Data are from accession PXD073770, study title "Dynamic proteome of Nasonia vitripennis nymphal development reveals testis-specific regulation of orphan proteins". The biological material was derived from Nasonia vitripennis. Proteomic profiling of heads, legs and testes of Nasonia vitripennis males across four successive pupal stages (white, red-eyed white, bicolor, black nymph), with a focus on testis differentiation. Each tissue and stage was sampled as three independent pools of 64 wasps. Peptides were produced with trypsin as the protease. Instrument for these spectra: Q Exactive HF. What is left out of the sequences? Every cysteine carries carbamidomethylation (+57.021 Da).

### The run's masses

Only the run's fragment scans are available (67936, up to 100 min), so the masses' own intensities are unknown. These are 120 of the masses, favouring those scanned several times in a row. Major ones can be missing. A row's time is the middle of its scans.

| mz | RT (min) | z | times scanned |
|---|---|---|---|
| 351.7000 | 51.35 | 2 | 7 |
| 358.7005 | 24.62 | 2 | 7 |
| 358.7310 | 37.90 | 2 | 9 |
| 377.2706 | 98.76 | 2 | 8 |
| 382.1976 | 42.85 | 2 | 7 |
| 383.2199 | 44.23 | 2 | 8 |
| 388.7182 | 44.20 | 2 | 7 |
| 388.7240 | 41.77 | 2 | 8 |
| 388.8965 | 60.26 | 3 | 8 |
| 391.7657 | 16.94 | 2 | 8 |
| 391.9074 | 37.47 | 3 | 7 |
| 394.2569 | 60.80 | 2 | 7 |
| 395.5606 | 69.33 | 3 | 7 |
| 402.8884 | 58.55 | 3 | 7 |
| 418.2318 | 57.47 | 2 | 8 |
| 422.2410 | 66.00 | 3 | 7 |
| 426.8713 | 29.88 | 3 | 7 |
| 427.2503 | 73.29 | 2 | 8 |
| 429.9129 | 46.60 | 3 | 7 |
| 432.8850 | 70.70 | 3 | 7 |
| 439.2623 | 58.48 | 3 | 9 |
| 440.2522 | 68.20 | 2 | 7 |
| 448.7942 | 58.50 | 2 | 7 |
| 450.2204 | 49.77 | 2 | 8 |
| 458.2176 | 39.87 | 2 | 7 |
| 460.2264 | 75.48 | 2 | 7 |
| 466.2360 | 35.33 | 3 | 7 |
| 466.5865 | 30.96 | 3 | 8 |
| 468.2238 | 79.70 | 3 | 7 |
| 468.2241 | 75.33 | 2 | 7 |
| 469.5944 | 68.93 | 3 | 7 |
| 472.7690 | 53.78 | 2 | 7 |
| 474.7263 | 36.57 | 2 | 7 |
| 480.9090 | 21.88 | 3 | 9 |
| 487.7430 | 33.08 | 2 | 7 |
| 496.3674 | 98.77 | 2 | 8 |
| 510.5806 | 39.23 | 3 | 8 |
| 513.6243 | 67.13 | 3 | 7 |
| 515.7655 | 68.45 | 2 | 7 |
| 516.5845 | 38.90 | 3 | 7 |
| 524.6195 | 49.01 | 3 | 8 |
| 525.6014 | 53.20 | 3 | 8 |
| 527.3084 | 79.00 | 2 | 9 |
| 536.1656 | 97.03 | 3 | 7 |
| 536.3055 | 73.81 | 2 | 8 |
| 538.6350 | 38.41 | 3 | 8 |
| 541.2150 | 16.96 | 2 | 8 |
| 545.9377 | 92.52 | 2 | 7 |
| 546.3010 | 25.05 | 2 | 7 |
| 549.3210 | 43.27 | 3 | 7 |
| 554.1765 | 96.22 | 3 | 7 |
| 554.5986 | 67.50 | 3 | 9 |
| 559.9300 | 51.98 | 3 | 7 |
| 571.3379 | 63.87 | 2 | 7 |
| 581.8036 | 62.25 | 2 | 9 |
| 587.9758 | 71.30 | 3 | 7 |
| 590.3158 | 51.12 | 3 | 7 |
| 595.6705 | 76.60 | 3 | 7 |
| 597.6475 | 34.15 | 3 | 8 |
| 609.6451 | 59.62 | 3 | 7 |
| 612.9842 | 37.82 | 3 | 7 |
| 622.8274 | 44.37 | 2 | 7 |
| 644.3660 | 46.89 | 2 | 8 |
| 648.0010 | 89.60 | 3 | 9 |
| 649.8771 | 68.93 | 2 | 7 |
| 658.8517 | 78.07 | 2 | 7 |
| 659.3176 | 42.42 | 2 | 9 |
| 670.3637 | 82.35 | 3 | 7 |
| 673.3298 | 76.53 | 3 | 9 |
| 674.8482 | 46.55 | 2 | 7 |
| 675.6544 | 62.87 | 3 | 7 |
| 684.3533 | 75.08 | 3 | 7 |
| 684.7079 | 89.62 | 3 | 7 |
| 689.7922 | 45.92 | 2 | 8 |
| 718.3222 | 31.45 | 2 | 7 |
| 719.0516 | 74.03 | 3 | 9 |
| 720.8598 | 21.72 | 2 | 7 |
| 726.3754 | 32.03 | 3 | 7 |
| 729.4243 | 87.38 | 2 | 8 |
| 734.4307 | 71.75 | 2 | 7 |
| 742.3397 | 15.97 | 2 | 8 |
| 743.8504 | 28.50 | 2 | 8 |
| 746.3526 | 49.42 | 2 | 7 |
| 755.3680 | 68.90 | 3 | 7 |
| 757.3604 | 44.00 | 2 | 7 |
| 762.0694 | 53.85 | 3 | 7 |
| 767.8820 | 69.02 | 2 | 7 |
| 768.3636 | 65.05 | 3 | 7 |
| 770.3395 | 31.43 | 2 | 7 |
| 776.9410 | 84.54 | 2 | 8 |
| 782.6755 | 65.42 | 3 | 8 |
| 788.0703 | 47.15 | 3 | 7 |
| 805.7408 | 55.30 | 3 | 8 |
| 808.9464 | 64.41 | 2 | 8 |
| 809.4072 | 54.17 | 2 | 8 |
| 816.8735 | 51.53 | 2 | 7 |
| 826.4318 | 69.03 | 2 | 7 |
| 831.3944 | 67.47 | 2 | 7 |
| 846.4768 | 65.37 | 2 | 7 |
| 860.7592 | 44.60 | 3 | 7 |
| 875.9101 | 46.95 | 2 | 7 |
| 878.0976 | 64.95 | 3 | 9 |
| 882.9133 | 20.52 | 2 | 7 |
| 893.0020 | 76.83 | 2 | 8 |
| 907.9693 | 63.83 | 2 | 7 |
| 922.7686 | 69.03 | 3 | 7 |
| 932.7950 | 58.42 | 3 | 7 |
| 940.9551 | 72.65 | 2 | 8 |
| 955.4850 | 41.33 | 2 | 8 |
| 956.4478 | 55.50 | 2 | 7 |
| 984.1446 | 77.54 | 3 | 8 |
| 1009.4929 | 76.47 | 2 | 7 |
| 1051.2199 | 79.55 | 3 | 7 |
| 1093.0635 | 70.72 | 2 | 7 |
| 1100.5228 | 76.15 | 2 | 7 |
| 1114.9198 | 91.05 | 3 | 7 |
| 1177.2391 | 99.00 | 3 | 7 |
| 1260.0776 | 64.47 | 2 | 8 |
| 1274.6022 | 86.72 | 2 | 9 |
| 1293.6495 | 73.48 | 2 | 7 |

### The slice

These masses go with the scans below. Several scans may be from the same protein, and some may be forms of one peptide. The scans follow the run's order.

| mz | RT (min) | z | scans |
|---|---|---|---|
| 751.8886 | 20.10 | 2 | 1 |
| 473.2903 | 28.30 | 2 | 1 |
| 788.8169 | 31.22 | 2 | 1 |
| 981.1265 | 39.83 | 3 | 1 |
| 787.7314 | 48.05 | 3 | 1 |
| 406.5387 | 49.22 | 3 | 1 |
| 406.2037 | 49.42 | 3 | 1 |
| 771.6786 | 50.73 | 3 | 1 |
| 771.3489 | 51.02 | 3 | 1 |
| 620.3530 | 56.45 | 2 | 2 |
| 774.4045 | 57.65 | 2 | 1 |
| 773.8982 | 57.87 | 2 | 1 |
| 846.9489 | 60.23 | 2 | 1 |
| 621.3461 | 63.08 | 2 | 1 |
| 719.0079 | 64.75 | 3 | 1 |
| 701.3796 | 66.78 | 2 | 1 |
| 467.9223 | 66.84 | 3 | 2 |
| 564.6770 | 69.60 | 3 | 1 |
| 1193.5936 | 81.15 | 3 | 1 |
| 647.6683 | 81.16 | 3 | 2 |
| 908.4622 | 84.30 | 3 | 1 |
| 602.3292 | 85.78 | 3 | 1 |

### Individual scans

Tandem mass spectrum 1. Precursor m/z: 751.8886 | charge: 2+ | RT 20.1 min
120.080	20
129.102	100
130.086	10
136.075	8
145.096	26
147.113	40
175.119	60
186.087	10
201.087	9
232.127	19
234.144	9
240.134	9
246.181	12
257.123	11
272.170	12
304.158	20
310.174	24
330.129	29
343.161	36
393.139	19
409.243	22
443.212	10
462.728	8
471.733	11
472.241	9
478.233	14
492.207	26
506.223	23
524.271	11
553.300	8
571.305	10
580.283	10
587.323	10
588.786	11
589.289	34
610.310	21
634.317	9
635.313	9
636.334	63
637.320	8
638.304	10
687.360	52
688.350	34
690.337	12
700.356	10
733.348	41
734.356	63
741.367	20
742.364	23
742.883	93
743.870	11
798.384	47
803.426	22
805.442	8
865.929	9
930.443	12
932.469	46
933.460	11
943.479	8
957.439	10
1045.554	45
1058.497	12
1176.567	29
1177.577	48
Match: EAEKLEIEKEER - very strong, 99%
Annotated peaks:
precursor-H2O 2+ 742.883
y1 175.119
y11 2+ 687.360
y7 932.469
y8 1045.554
b3 330.129
y6 803.426
y2 304.158
y5 690.337
b6 700.356
y9 2+ 587.323
b5 571.305
b2 201.087
b5-H2O 553.300

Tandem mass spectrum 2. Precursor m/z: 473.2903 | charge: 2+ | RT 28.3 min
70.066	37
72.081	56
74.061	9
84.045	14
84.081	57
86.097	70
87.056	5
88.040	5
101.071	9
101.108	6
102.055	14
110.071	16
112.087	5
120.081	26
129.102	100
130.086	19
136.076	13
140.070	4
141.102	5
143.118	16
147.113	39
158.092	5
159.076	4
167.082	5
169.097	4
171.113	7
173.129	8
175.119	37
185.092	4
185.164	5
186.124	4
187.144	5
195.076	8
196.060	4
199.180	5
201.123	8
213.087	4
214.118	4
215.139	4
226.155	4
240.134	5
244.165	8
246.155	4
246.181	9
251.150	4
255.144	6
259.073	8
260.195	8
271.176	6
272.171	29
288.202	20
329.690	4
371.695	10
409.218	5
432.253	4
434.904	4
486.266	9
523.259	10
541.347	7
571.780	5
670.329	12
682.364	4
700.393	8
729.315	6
Match: RLTDLTVK - strong, 90%
Annotated peaks:
y1-H2O 129.102
Imm-L/I 86.097
Imm-K-NH3 84.081
Imm-V 72.081
y1 147.113
y1-NH3 130.086
Imm-T 74.061
y2 246.181
b4 486.266
b6 700.393
Imm-K 101.108
Imm-D 88.040
Imm-R-NH3 112.087
y6-H2O 2+ 329.690

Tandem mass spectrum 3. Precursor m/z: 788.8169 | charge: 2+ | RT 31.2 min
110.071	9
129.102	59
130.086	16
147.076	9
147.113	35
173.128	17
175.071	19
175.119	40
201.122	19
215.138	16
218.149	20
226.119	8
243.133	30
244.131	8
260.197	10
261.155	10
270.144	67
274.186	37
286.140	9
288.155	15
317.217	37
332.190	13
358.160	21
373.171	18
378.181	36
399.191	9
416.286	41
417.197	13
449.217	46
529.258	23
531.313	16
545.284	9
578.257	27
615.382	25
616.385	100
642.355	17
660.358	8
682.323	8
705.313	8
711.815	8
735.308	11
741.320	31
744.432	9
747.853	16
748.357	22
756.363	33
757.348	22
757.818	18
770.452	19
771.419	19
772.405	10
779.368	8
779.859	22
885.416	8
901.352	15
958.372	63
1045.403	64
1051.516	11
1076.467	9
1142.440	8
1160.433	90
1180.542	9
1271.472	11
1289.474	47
Match: SSLEDSGCYEACAK - very strong, 99%
Annotated peaks:
y10 1160.433
b3-H2O 270.144
y9 1045.403
y8 958.372
y1-H2O 129.102
y11 1289.474
y4 449.217
y3 378.181
y1 147.113
y6 741.320
internal LE 243.133
y5 578.257
internal LED 358.160
y2 218.149
y2-NH3 201.122
b2 175.071
internal LE-CO 215.138
y1-NH3 130.086
y7 901.352
b3 288.155
b4 417.197
y11-H2O 1271.472
a2 147.076
b4-H2O 399.191

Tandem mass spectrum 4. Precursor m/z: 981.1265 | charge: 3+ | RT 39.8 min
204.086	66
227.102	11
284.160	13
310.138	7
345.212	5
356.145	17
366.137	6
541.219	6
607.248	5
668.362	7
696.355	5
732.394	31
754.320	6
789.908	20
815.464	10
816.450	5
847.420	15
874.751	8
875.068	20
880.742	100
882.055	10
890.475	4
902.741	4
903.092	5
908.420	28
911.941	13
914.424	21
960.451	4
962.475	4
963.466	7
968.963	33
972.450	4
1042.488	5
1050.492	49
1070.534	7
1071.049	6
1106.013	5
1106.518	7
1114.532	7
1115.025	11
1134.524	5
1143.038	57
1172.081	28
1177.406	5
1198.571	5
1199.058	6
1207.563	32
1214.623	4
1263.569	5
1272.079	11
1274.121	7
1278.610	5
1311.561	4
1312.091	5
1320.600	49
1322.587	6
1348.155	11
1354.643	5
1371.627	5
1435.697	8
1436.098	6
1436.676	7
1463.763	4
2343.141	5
Match: LSTPEEGQYNEDDGAGAARPQPNLQQR - strong, 90%
Annotated peaks:
y24 3+ 880.742
y21 2+ 1143.038
y24 2+ 1320.600
y19 2+ 1050.492
y18 2+ 968.963
y22 2+ 1207.563
y14 2+ 732.394
y25 3+ 914.424
y15 2+ 789.908
internal PEE 356.145
y16 2+ 847.420
b3-H2O 284.160
y17 2+ 911.941
y23 2+ 1272.079
internal PE 227.102
y20 2+ isotope 1115.025
y20-NH3 2+ isotope 1106.518
y20 2+ 1114.532
y12 2+ 668.362
y22-NH3 2+ 1199.058
y21-NH3 2+ 1134.524
y23-NH3 2+ 1263.569
y20-NH3 2+ 1106.013
y24-NH3 2+ 1312.091
y14 1463.763
y18-NH3 2+ 960.451

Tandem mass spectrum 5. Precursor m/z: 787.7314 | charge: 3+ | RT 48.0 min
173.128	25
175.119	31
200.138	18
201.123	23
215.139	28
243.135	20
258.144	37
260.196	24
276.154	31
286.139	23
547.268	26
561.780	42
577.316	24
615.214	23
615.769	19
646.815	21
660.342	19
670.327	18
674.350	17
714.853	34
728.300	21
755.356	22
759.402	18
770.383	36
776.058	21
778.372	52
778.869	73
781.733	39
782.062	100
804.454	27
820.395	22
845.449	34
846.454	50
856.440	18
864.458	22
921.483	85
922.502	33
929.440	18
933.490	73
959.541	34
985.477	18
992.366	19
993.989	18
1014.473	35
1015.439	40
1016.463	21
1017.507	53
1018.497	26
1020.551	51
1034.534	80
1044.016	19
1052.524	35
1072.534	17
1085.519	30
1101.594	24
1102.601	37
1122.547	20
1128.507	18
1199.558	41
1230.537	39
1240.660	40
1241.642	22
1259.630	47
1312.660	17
Match: SGIDEIRNEANKTENITTVEK - very strong, 99%
Annotated peaks:
precursor-NH3 3+ 782.062
y16-H2O 2+ 921.483
y9 1034.534
y8 933.490
y9-NH3 1017.507
y11-NH3 1259.630
b11 1199.558
precursor-H2O 3+ 781.733
b3 258.144
y18 2+ 1052.524
b9 1014.473
b13 2+ 714.853
y2 276.154
b10 1085.519
internal IT 215.139
y7 804.454
internal TV-CO 173.128
y5 577.316
internal TV 201.123
internal GID 286.139
internal EI 243.135
y18-NH3 2+ 1044.016
b18-NH3 2+ 985.477
b18 2+ 993.989
y12 2+ 674.350

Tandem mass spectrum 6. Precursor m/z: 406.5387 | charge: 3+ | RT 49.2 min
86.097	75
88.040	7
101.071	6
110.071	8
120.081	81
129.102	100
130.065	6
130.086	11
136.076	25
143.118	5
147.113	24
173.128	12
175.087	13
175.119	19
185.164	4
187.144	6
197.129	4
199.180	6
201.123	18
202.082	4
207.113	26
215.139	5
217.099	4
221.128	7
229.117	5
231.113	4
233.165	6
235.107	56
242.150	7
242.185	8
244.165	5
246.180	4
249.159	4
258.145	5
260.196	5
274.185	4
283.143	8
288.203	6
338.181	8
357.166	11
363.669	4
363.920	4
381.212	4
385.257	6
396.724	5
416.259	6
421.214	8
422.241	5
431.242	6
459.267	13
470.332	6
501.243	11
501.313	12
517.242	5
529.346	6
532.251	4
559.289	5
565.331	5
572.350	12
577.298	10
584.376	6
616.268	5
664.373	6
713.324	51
Match: DFLKPDYYR isolated at M+1 - very strong, 99%
Annotated peaks:
Imm-F 120.081
Imm-L/I 86.097
a2 235.107
y5 713.324
Imm-Y 136.076
y1 175.119
y3 501.243
y5 2+ 357.166
y2 338.181
y6 2+ 421.214
internal LK 242.185
a1 88.040
y4 616.268

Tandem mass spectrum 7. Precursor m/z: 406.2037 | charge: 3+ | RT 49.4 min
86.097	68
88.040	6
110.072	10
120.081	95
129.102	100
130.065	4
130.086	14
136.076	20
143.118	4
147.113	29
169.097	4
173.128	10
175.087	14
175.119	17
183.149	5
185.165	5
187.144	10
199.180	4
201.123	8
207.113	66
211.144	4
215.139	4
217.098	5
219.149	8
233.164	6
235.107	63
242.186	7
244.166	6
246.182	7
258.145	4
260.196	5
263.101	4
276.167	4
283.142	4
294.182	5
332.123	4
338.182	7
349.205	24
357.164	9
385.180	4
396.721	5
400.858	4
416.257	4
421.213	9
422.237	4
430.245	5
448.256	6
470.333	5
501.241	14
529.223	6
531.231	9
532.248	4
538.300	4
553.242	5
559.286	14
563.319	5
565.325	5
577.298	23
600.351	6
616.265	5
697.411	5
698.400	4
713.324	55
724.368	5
Match: DFLKPDYYR - very strong, 99%
Annotated peaks:
Imm-F 120.081
Imm-L/I 86.097
a2 235.107
y5 713.324
Imm-Y 136.076
y1 175.119
y3 501.241
y5 2+ 357.164
y6 2+ 421.213
y2 338.182
internal LK 242.186
a1 88.040
y4 616.265
b2 263.101

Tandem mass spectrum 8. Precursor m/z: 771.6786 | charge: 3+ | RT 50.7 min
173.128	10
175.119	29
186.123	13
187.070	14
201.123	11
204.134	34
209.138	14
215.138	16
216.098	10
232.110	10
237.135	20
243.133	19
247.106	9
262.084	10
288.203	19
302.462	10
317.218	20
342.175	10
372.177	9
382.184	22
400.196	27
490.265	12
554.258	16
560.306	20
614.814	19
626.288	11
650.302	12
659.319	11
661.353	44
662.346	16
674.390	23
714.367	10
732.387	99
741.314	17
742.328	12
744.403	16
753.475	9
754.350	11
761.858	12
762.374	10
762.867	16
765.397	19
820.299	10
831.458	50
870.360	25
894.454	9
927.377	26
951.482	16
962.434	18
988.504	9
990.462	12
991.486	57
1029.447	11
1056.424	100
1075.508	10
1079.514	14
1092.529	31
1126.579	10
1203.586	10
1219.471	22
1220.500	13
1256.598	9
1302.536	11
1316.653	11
Match: HVYPEDEGEYTCVATNELGK isolated at M+2 - very strong, 99%
Annotated peaks:
b9 1056.424
y7 732.387
y9 991.486
y8 831.458
y6 661.353
y2 204.134
y10 1092.529
b3 400.196
b8 927.377
b7 870.360
b3-H2O 382.184
b10 1219.471
b2 237.135
y5 560.306
y3 317.218
internal EL 243.133
b6 741.314
internal EL-CO 215.138
internal EG 187.070
a2 209.138
y2-H2O 186.123
y18-NH3 2+ 1029.447
b11-H2O 1302.536
b5 626.288
y7-H2O 714.367
y10-NH3 1075.508
internal TC 262.084
internal TN 216.098

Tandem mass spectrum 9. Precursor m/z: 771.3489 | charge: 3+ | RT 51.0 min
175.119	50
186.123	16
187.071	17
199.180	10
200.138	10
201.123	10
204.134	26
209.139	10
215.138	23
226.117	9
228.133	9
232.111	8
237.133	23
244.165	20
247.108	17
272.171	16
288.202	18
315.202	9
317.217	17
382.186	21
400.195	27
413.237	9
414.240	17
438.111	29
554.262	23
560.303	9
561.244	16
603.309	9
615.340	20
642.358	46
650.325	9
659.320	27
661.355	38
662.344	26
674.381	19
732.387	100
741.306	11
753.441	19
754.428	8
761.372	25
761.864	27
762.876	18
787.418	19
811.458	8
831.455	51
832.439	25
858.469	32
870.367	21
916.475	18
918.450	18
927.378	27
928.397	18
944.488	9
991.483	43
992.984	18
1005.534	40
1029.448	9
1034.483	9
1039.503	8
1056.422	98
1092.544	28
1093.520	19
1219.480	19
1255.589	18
Match: HVYPEDEGEYTCVATNELGK isolated at M+1 - very strong, 99%
Annotated peaks:
y7 732.387
b9 1056.422
y8 831.455
y9 991.483
y6 661.355
y10 1092.544
b3 400.195
b8 927.378
y2 204.134
b2 237.133
b3-H2O 382.186
b7 870.367
b10 1219.480
y11 1255.589
y3 317.217
internal EG 187.071
y2-H2O 186.123
b6 741.306
a2 209.139
y5 560.303

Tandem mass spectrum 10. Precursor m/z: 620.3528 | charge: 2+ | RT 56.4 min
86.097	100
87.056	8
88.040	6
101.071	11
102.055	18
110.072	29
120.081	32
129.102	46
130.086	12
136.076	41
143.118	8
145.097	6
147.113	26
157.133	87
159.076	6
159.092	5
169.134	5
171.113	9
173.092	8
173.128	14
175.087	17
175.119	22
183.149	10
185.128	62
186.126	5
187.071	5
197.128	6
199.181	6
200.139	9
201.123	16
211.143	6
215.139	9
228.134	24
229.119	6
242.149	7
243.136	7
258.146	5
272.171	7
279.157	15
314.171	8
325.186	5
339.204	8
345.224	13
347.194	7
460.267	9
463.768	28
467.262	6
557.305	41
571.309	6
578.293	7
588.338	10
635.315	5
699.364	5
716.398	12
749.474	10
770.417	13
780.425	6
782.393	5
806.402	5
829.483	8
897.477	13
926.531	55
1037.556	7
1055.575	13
Match: AIEPLQQLAEK - very strong, 99%
Annotated peaks:
Imm-L/I 86.097
a2 157.133
b2 185.128
y8 926.531
y1-H2O 129.102
y8 2+ 463.768
y1 147.113
Imm-E 102.055
y9 1055.575
y1-NH3 130.086
y6 716.398
Imm-Q 101.071
internal PL-CO 183.149
y5 588.338
internal IE-CO 215.139
y7 829.483
b3 314.171
internal PLQ 339.204
y3 347.194
internal IE 243.136
internal LQ 242.149
y9-H2O 1037.556
internal PL 211.143
y5-NH3 571.309
internal PLQQ 467.262
b7 780.425
y6-NH3 699.364
y2-H2O 258.146

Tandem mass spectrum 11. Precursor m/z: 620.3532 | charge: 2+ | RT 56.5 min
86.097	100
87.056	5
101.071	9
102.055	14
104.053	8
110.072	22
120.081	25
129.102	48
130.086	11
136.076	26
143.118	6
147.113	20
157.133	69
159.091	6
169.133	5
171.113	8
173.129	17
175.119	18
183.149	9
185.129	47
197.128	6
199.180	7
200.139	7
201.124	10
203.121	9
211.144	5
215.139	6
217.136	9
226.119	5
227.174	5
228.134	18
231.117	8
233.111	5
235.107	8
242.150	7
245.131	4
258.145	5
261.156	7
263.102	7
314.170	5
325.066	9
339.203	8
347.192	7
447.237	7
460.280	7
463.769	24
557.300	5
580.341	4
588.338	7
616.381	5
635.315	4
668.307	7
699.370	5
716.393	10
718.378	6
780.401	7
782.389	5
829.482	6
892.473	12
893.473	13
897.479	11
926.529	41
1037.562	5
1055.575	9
The same precursor as scan 10 and at about the same time. Shared peaks include that scan's y1, y3, y5, y6, y7, y8, y8 2+ and y9.
Match: AIEPLQQLAEK - very strong, 99%
Annotated peaks:
Imm-L/I 86.097
a2 157.133
y1-H2O 129.102
b2 185.129
y8 926.529
y8 2+ 463.769
y1 147.113
Imm-E 102.055
y1-NH3 130.086
y6 716.393
Imm-Q 101.071
internal PL-CO 183.149
y9 1055.575
internal PLQ 339.203
y4 460.280
internal LQ 242.150
y5 588.338
y3 347.192
y7 829.482
y6-NH3 699.370
b3 314.170
y9-H2O 1037.562
internal PL 211.144
y2-H2O 258.145
internal PLQQL 580.341

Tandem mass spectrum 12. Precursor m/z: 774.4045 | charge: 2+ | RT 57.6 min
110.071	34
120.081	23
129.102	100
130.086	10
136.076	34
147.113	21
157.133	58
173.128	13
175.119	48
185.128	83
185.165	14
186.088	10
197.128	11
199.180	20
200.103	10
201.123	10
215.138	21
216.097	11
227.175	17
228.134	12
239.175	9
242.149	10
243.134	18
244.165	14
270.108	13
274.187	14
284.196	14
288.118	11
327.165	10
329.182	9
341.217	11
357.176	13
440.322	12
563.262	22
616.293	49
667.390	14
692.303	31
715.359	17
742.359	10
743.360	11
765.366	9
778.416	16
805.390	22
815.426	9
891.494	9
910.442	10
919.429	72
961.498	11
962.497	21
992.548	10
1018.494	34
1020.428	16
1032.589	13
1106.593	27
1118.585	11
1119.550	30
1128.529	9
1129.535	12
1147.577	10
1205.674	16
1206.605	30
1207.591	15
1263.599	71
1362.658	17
Match: ALVGSTVNLECEVR isolated at M+1 - very strong, 99%
Annotated peaks:
b2 185.128
y7 919.429
y11 1263.599
a2 157.133
y1 175.119
y8 1018.494
y5 692.303
y9 1119.550
y6 805.390
y4 563.262
y12 1362.658
b3 284.196
y2 274.187
internal NLE 357.176
b4 341.217

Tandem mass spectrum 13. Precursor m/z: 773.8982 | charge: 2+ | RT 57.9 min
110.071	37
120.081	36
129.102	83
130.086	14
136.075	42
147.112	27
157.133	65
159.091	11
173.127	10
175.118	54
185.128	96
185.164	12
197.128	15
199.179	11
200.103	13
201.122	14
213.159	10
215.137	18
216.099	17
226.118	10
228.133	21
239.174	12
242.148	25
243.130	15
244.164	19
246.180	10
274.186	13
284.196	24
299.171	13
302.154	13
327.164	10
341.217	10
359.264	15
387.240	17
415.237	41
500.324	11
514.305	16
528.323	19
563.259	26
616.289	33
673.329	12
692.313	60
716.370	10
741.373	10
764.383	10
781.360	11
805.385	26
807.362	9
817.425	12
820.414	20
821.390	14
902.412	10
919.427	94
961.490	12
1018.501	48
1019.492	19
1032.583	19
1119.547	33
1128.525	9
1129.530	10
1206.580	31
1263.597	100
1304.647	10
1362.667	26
Match: ALVGSTVNLECEVR - very strong, 99%
Annotated peaks:
y11 1263.597
b2 185.128
y7 919.427
a2 157.133
y1 175.118
y8 1018.501
y9 1119.547
y10 1206.580
y4 563.259
y6 805.385
y12 1362.667
b3 284.196
internal NL 228.133
internal TV 201.122
y2 274.186
internal LV-CO 185.164
y12-NH3 2+ 673.329
b4 341.217
internal TV-CO 173.127
internal LV 213.159

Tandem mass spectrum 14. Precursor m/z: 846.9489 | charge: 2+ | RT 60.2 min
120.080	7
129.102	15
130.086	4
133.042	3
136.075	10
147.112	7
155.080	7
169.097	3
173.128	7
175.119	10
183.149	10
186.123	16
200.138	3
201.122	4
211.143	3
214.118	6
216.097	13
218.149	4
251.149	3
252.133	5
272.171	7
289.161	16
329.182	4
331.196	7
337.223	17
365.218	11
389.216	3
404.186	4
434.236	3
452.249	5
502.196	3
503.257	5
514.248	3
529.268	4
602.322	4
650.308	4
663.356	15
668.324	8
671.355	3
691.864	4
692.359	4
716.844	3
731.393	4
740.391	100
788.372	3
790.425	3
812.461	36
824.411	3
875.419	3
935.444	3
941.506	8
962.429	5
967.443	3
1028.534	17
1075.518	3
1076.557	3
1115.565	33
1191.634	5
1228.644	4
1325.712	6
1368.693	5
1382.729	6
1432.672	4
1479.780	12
Match: NVPGPISSEPIVVDGGR - very strong, 99%
Annotated peaks:
y15 2+ 740.391
y8 812.461
y11 1115.565
y10 1028.534
y3 289.161
a2 186.123
y13 2+ 663.356
y15 1479.780
internal PGPI 365.218
y1 175.119
internal PI-CO 183.149
y9 941.506
internal PG 155.080
internal IS-CO 173.128
y14 1382.729
y13 1325.712
b2 214.118
internal PGP 252.133
internal PGPIS 452.249
y5 503.257
y12 1228.644
y15-H2O 2+ 731.393
y4 404.186
internal IS 201.122
y6 602.322
y14 2+ isotope 692.359
y14 2+ 691.864
internal PI 211.143
internal PISSE 514.248

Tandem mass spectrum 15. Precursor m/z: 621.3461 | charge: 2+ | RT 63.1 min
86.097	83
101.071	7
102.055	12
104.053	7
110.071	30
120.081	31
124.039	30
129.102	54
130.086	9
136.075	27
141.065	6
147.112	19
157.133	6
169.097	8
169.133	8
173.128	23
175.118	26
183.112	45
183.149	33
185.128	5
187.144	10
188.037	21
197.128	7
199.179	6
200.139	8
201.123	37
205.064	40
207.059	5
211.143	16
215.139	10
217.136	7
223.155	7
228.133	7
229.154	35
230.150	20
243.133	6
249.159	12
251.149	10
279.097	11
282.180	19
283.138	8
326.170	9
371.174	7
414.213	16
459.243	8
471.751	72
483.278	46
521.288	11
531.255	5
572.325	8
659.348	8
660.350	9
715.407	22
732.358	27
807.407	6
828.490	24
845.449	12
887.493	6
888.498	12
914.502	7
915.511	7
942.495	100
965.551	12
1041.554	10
Match: VTVPLCIFHR - very strong, 99%
Annotated peaks:
y7 942.495
Imm-L/I 86.097
y7 2+ 471.751
b2-H2O 183.112
b2 201.123
internal PL-CO 183.149
Imm-F 120.081
Imm-H 110.071
y5 732.358
y1 175.118
a2 173.128
b3-H2O 282.180
internal PL 211.143
y6 845.449
y8 2+ 521.288
y8 1041.554
y4 572.325
internal VP-CO 169.133
y3 459.243
internal VP 197.128
internal PLC 371.174

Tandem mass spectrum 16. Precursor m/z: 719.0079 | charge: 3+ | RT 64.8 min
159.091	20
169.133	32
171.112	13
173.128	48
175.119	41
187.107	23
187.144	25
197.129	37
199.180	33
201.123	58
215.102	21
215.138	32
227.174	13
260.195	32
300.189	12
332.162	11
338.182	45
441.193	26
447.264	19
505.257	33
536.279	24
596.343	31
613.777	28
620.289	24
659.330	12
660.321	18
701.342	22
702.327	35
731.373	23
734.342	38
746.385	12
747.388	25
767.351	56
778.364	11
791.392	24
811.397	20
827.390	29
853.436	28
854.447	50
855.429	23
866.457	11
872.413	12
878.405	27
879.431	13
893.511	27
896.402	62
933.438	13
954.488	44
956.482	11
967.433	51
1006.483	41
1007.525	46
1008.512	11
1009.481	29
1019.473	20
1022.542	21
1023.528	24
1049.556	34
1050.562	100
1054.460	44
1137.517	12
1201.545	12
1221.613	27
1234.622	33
Match: SGKPLALDGDFSAEFDGETAK - strong, 90%
Annotated peaks:
y8 896.402
y2-NH3 201.123
y7 767.351
y9 967.433
b10 954.488
y10 1054.460
y5 505.257
y8-H2O 878.405
y6 620.289
y18-NH3 2+ 933.438
y11 1201.545

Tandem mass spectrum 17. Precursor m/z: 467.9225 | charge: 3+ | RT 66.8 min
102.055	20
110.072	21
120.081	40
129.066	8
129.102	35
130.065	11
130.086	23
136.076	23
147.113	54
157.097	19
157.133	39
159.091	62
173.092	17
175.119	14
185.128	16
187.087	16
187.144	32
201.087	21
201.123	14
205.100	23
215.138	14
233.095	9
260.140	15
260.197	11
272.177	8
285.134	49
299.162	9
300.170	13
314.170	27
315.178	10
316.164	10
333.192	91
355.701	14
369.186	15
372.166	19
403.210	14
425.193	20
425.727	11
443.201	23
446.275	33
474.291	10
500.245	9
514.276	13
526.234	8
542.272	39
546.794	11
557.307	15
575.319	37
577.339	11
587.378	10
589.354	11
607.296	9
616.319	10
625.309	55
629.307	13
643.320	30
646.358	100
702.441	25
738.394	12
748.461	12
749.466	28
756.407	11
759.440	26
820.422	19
Match: FHSAVTLAEIWK - very strong, 99%
Annotated peaks:
y5 646.358
y2 333.192
Imm-W 159.091
b6-H2O 625.309
y1 147.113
b2 285.134
Imm-F 120.081
internal LA-CO 157.133
b5 542.272
y4 575.319
y1-H2O 129.102
y3 446.275
internal TL-CO 187.144
b6 643.320
internal LAE 314.170
y6 759.440
y1-NH3 130.086
b4 443.201
Imm-H 110.072
internal AE 201.087
Imm-E 102.055
b4-H2O 425.193
b3 372.166
internal AE-CO 173.092
internal LA 185.128
y4-H2O 557.307
internal VT 201.123
internal TL 215.138
internal IW 300.170
a5 514.276
b7-H2O 738.394
b7 756.407
y2-NH3 316.164
internal IW-CO 272.177

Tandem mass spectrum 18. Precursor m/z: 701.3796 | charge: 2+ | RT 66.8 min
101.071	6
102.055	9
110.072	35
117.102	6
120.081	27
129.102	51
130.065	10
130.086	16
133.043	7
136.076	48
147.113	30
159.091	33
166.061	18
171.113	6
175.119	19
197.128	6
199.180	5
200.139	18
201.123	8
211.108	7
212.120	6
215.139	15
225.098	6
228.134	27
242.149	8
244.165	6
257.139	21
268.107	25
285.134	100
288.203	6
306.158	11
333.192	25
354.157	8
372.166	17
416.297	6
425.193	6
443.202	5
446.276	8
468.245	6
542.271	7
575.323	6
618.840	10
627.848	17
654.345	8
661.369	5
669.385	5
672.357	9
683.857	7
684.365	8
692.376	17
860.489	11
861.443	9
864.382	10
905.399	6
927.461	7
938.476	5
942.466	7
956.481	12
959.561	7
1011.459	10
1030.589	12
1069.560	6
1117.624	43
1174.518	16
Same neutral mass as scan 17, in a different charge state and at about the same time. The peaks in common include scan 17's b2, b3, b4, b5, y1, y2, y3 and y4.
Match: FHSAVTLAEIWK - very strong, 99%
Annotated peaks:
b2 285.134
y1-H2O 129.102
y10 1117.624
Imm-H 110.072
Imm-W 159.091
y1 147.113
Imm-F 120.081
y2 333.192
a2 257.139
precursor-H2O 2+ 692.376
b3 372.166
y11 2+ 627.848
y1-NH3 130.086
internal TL 215.139
b9 956.481
y9 1030.589
y7 860.489
y11-H2O 2+ 618.840
Imm-E 102.055
y3 446.276
internal VT 201.123
b3-H2O 354.157
b5 542.271
y8 959.561
internal TL-H2O 197.128
internal AV 171.113
y4 575.323
b10 1069.560
internal HS 225.098
b4-H2O 425.193
b9-H2O 938.476
b4 443.202

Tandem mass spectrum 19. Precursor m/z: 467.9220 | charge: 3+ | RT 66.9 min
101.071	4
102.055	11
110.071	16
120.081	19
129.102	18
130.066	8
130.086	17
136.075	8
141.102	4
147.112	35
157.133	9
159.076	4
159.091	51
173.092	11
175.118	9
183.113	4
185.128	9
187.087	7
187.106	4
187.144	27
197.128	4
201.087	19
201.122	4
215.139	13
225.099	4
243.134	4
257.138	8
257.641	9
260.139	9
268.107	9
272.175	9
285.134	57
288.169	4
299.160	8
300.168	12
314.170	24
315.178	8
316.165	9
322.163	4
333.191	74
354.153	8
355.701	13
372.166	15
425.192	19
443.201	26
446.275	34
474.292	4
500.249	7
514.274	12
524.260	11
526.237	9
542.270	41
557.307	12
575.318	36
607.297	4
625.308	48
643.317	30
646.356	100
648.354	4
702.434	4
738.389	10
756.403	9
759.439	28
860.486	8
The same neutral mass as scan 18, at another charge and at about the same time. Shared peaks include scan 18's b3, b4, b5, y1, y2, y3, y4 and y7.
Match: FHSAVTLAEIWK - very strong, 99%
Annotated peaks:
y5 646.356
y2 333.191
b2 285.134
Imm-W 159.091
b6-H2O 625.308
b5 542.270
y4 575.318
y1 147.112
y3 446.275
b6 643.317
y6 759.439
internal TL-CO 187.144
b4 443.201
internal LAE 314.170
Imm-F 120.081
b4-H2O 425.192
internal AE 201.087
y1-H2O 129.102
y1-NH3 130.086
Imm-H 110.071
b3 372.166
internal TL 215.139
y4-H2O 557.307
a5 514.274
internal IW 300.168
internal AE-CO 173.092
b5-H2O 524.260
Imm-E 102.055
b7-H2O 738.389
b7 756.403
internal LA-CO 157.133
internal LA 185.128
y2-NH3 316.165
internal IW-CO 272.175
b3-H2O 354.153
a2 257.138
y7 860.486
internal AEIW 500.249
b6 2+ 322.163
internal SA 159.076
internal EI 243.134
internal VT 201.122
internal TL-H2O 197.128
internal VT-H2O 183.113
internal HS 225.099

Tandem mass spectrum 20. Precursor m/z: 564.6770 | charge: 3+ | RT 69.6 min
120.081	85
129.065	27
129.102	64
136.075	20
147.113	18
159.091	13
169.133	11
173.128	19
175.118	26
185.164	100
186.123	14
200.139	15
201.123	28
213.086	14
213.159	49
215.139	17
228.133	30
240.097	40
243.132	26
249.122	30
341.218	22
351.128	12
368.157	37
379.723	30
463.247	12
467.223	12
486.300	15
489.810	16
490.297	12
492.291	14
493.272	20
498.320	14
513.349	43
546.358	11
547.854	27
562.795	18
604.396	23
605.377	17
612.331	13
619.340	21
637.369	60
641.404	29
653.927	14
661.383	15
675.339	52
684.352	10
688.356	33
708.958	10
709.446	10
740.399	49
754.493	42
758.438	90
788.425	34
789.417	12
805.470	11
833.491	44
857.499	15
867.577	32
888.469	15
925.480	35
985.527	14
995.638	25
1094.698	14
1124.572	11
Match: EQQVIVQILQPLKR - very strong, 99%
Annotated peaks:
y4 513.349
y6 754.493
b2-H2O 240.097
b3-H2O 368.157
y7 867.577
y5 641.404
y9 2+ 547.854
y1 175.118
y8 995.638
y10 2+ 604.396
internal QVI 341.218
y8-NH3 2+ 489.810
y3-NH3 2+ 200.139
y8 2+ 498.320
y9 1094.698
y11 2+ 653.927
b4-H2O 467.223
y12-NH3 2+ 709.446
Probable second peptide in the scan: KLTFFPVVPDLTGKK/3 at m/z 564.00, with y1 147.113, b4 490.297, y5 546.358, b5 637.369, y6 661.383, y7 758.438, b7 833.491

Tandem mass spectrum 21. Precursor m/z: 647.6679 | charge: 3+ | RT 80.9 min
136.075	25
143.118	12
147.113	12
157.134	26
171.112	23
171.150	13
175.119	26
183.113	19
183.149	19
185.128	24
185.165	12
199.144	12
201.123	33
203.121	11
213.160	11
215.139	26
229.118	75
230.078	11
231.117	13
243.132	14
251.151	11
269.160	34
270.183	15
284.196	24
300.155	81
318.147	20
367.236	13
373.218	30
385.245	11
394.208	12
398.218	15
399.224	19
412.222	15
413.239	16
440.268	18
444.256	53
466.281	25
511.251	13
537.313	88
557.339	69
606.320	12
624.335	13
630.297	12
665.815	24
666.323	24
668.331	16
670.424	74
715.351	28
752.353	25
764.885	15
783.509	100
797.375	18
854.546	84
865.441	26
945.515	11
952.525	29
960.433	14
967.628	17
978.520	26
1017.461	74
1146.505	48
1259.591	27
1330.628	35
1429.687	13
Match: LDALVVALEGYESDYRK - very strong, 99%
Annotated peaks:
b3 300.155
b2 229.118
y8 1017.461
y9 1146.505
y11 1330.628
a2 201.123
y12 2+ 715.351
y10 1259.591
Imm-Y 136.075
y3 466.281
y11 2+ isotope 666.323
y11 2+ 665.815
internal ALV 284.196
internal DALV 399.224
y6 797.375
b4 413.239
y5 668.331
y13 2+ 764.885
internal VVA 270.183
y7 960.433
y12 1429.687
y10 2+ 630.297
y1 147.113
a4 385.245
Probable second peptide in the scan: GDGPIALILAPTR/2 at m/z 647.38, with y1 175.119, b3 230.078, y3 373.218, y4 444.256, b6 511.251, y5 557.339, b7 624.335, y6 670.424, y7 783.509, y8 854.546, y9 967.628

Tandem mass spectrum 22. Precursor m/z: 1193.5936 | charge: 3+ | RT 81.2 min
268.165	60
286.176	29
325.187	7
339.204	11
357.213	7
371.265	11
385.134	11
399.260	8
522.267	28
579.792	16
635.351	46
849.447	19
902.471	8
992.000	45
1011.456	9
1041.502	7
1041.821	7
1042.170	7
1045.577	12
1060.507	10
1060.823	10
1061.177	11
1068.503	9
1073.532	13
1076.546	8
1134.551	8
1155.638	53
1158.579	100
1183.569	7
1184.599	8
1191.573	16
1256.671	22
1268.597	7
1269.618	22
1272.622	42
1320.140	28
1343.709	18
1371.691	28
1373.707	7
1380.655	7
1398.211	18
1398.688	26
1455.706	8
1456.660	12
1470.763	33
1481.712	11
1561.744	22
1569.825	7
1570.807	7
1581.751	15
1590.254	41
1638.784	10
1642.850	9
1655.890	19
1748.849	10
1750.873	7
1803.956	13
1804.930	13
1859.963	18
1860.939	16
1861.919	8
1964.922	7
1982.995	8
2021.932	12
Match: VSVIGPDDGVTGVDDNFSPHVVVNPPDVDIPYSR isolated at M+1 - very strong, 99%
Annotated peaks:
y10 1158.579
b3-H2O 268.165
y5 635.351
y11 1272.622
y30 2+ 1590.254
y13 1470.763
b3 286.176
y12 1371.691
y4 522.267
y24 2+ 1320.140
y29 2+ 1561.744
y23 2+ 1269.618
y7 849.447
y10 2+ 579.792
y21 2+ 1191.573
y30-NH3 2+ 1581.751
a4 371.265
internal GPDD 385.134
b4 399.260
y16 2+ 902.471
y27 2+ 1455.706
y19 2+ 1076.546
y14 1569.825
internal SVIG 357.213

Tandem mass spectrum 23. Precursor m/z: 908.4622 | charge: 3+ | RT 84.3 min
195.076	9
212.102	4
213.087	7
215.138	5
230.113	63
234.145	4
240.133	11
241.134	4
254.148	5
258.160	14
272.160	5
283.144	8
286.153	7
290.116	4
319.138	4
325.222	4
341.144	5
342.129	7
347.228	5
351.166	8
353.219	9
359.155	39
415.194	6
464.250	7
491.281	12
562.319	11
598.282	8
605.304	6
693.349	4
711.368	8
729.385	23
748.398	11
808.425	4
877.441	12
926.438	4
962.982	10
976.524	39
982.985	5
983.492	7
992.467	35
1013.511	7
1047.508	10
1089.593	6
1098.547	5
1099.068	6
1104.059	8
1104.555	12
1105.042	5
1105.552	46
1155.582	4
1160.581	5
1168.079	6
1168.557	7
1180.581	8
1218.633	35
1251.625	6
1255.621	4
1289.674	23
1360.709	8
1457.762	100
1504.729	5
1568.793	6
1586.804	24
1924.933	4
Match: WVELGITPINSFDAFNLRPGGEYK - strong, 90%
Annotated peaks:
b20-H2O 2+ 1105.552
a2 258.160
y17 2+ 962.982
y10 1180.581
b2 286.153
y18 2+ 1013.511
b3 415.194
y11 1251.625
y20 2+ 1098.547
y17 1924.933
Probable second peptide in the scan: TQEPAALLDEWAGSLSK/2 at m/z 908.46, with b2 230.113, y2 234.145, y3 347.228, b3 359.155, y5 491.281, y6 562.319, b6 598.282, y7 748.398, y11 1218.633

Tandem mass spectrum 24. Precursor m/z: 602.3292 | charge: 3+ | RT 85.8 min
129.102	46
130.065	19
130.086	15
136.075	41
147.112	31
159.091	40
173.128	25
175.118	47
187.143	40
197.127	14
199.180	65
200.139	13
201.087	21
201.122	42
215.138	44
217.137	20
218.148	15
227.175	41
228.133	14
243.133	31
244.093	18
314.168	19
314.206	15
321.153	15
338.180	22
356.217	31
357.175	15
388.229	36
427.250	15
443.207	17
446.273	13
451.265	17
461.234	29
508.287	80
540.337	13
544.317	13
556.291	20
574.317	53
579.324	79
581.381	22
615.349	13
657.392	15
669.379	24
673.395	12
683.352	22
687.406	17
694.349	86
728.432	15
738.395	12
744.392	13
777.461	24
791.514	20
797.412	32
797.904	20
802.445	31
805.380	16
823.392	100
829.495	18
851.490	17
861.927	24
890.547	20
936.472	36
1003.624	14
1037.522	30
Match: ILEIAEVTLEDAGLYR - very strong, 99%
Annotated peaks:
y7 823.392
y6 694.349
y4 508.287
y5 579.324
a2 199.180
y1 175.118
internal TL 215.138
b2 227.175
Imm-Y 136.075
internal TL-CO 187.143
y8 936.472
b3 356.217
internal LE 243.133
y9 1037.522
b6 669.379
y2 338.180
internal AE 201.087
internal EIA 314.168
internal DAG 244.093
b8-H2O 851.490
y3 451.265
y7-H2O 805.380
y2-NH3 321.153
internal DAGL 357.175
internal LEIA 427.250
internal TL-H2O 197.127
b5 540.337
Probable second peptide in the scan: SLLLLNYLVR/2 at m/z 602.38, with b2 201.122, b3 314.206, y6 777.461, y7 890.547, y8 1003.624

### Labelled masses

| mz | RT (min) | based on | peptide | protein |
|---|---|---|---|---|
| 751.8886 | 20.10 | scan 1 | EAEKLEIEKEER | Uncharacterized protein (A0A7M7QLD2) |
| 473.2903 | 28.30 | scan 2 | RLTDLTVK | Uncharacterized protein (A0A7M7QLD2) |
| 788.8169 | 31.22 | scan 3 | SSLEDSGCYEACAK | Uncharacterized protein (A0A7M7QLD2) |
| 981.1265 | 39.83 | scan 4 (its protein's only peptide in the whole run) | LSTPEEGQYNEDDGAGAARPQPNLQQR | Uncharacterized protein (A0A7M6UMF3) (rests on one peptide) |
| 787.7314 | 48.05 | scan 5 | SGIDEIRNEANKTENITTVEK | Uncharacterized protein (A0A7M7QLD2) |
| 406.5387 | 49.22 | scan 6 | DFLKPDYYR isolated at M+1 | Uncharacterized protein (A0A7M7QLD2) |
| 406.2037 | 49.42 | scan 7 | DFLKPDYYR | Uncharacterized protein (A0A7M7QLD2) |
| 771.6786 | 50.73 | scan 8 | HVYPEDEGEYTCVATNELGK isolated at M+2 | Uncharacterized protein (A0A7M7QLD2) |
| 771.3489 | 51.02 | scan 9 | HVYPEDEGEYTCVATNELGK isolated at M+1 | Uncharacterized protein (A0A7M7QLD2) |
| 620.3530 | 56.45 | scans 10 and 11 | AIEPLQQLAEK | Uncharacterized protein (A0A7M7QLD2) |
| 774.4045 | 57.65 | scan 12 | ALVGSTVNLECEVR isolated at M+1 | Uncharacterized protein (A0A7M7QLD2) |
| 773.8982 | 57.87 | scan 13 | ALVGSTVNLECEVR | Uncharacterized protein (A0A7M7QLD2) |
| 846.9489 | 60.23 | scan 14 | NVPGPISSEPIVVDGGR | Uncharacterized protein (A0A7M7QLD2) |
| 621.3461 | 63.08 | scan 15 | VTVPLCIFHR | Uncharacterized protein (A0A7M7QWB8) |
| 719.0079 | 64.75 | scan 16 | SGKPLALDGDFSAEFDGETAK | Uncharacterized protein (A0A7M7QLD2) |
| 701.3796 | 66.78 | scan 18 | FHSAVTLAEIWK | Uncharacterized protein (A0A7M7QWB8) |
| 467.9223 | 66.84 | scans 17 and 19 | FHSAVTLAEIWK | Uncharacterized protein (A0A7M7QWB8) |
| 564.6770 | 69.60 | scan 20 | EQQVIVQILQPLKR | Uncharacterized protein (A0A7M7QLD2) |
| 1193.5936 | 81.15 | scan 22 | VSVIGPDDGVTGVDDNFSPHVVVNPPDVDIPYSR isolated at M+1 | Uncharacterized protein (A0A7M7QLD2) |
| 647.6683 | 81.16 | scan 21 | LDALVVALEGYESDYRK | Uncharacterized protein (A0A7M7QLD2) |
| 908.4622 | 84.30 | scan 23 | WVELGITPINSFDAFNLRPGGEYK | Uncharacterized protein (A0A7M7QLD2) |
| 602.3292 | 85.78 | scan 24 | ILEIAEVTLEDAGLYR | Uncharacterized protein (A0A7M7QLD2) |

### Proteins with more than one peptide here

- Scans 1, 2, 3, 5, 6, 7, 8, 9, 10, 11, 12, 13, 14, 16, 20, 21, 22, 23 and 24: 15 peptides of Uncharacterized protein (A0A7M7QLD2). These scans cover residues 130-137, 1287-1303, 1609-1622, 2083-2103, 2142-2152, 3357-3368, 5306-5322, 5358-5381, 5423-5436, 5593-5606, 5719-5752, 5790-5798, 5908-5928, 5933-5952 and 6091-6106 of its 7645 residues.
- Scans 15, 17, 18 and 19: 2 peptides of Uncharacterized protein (A0A7M7QWB8). These scans cover residues 835-856 of its 864 residues.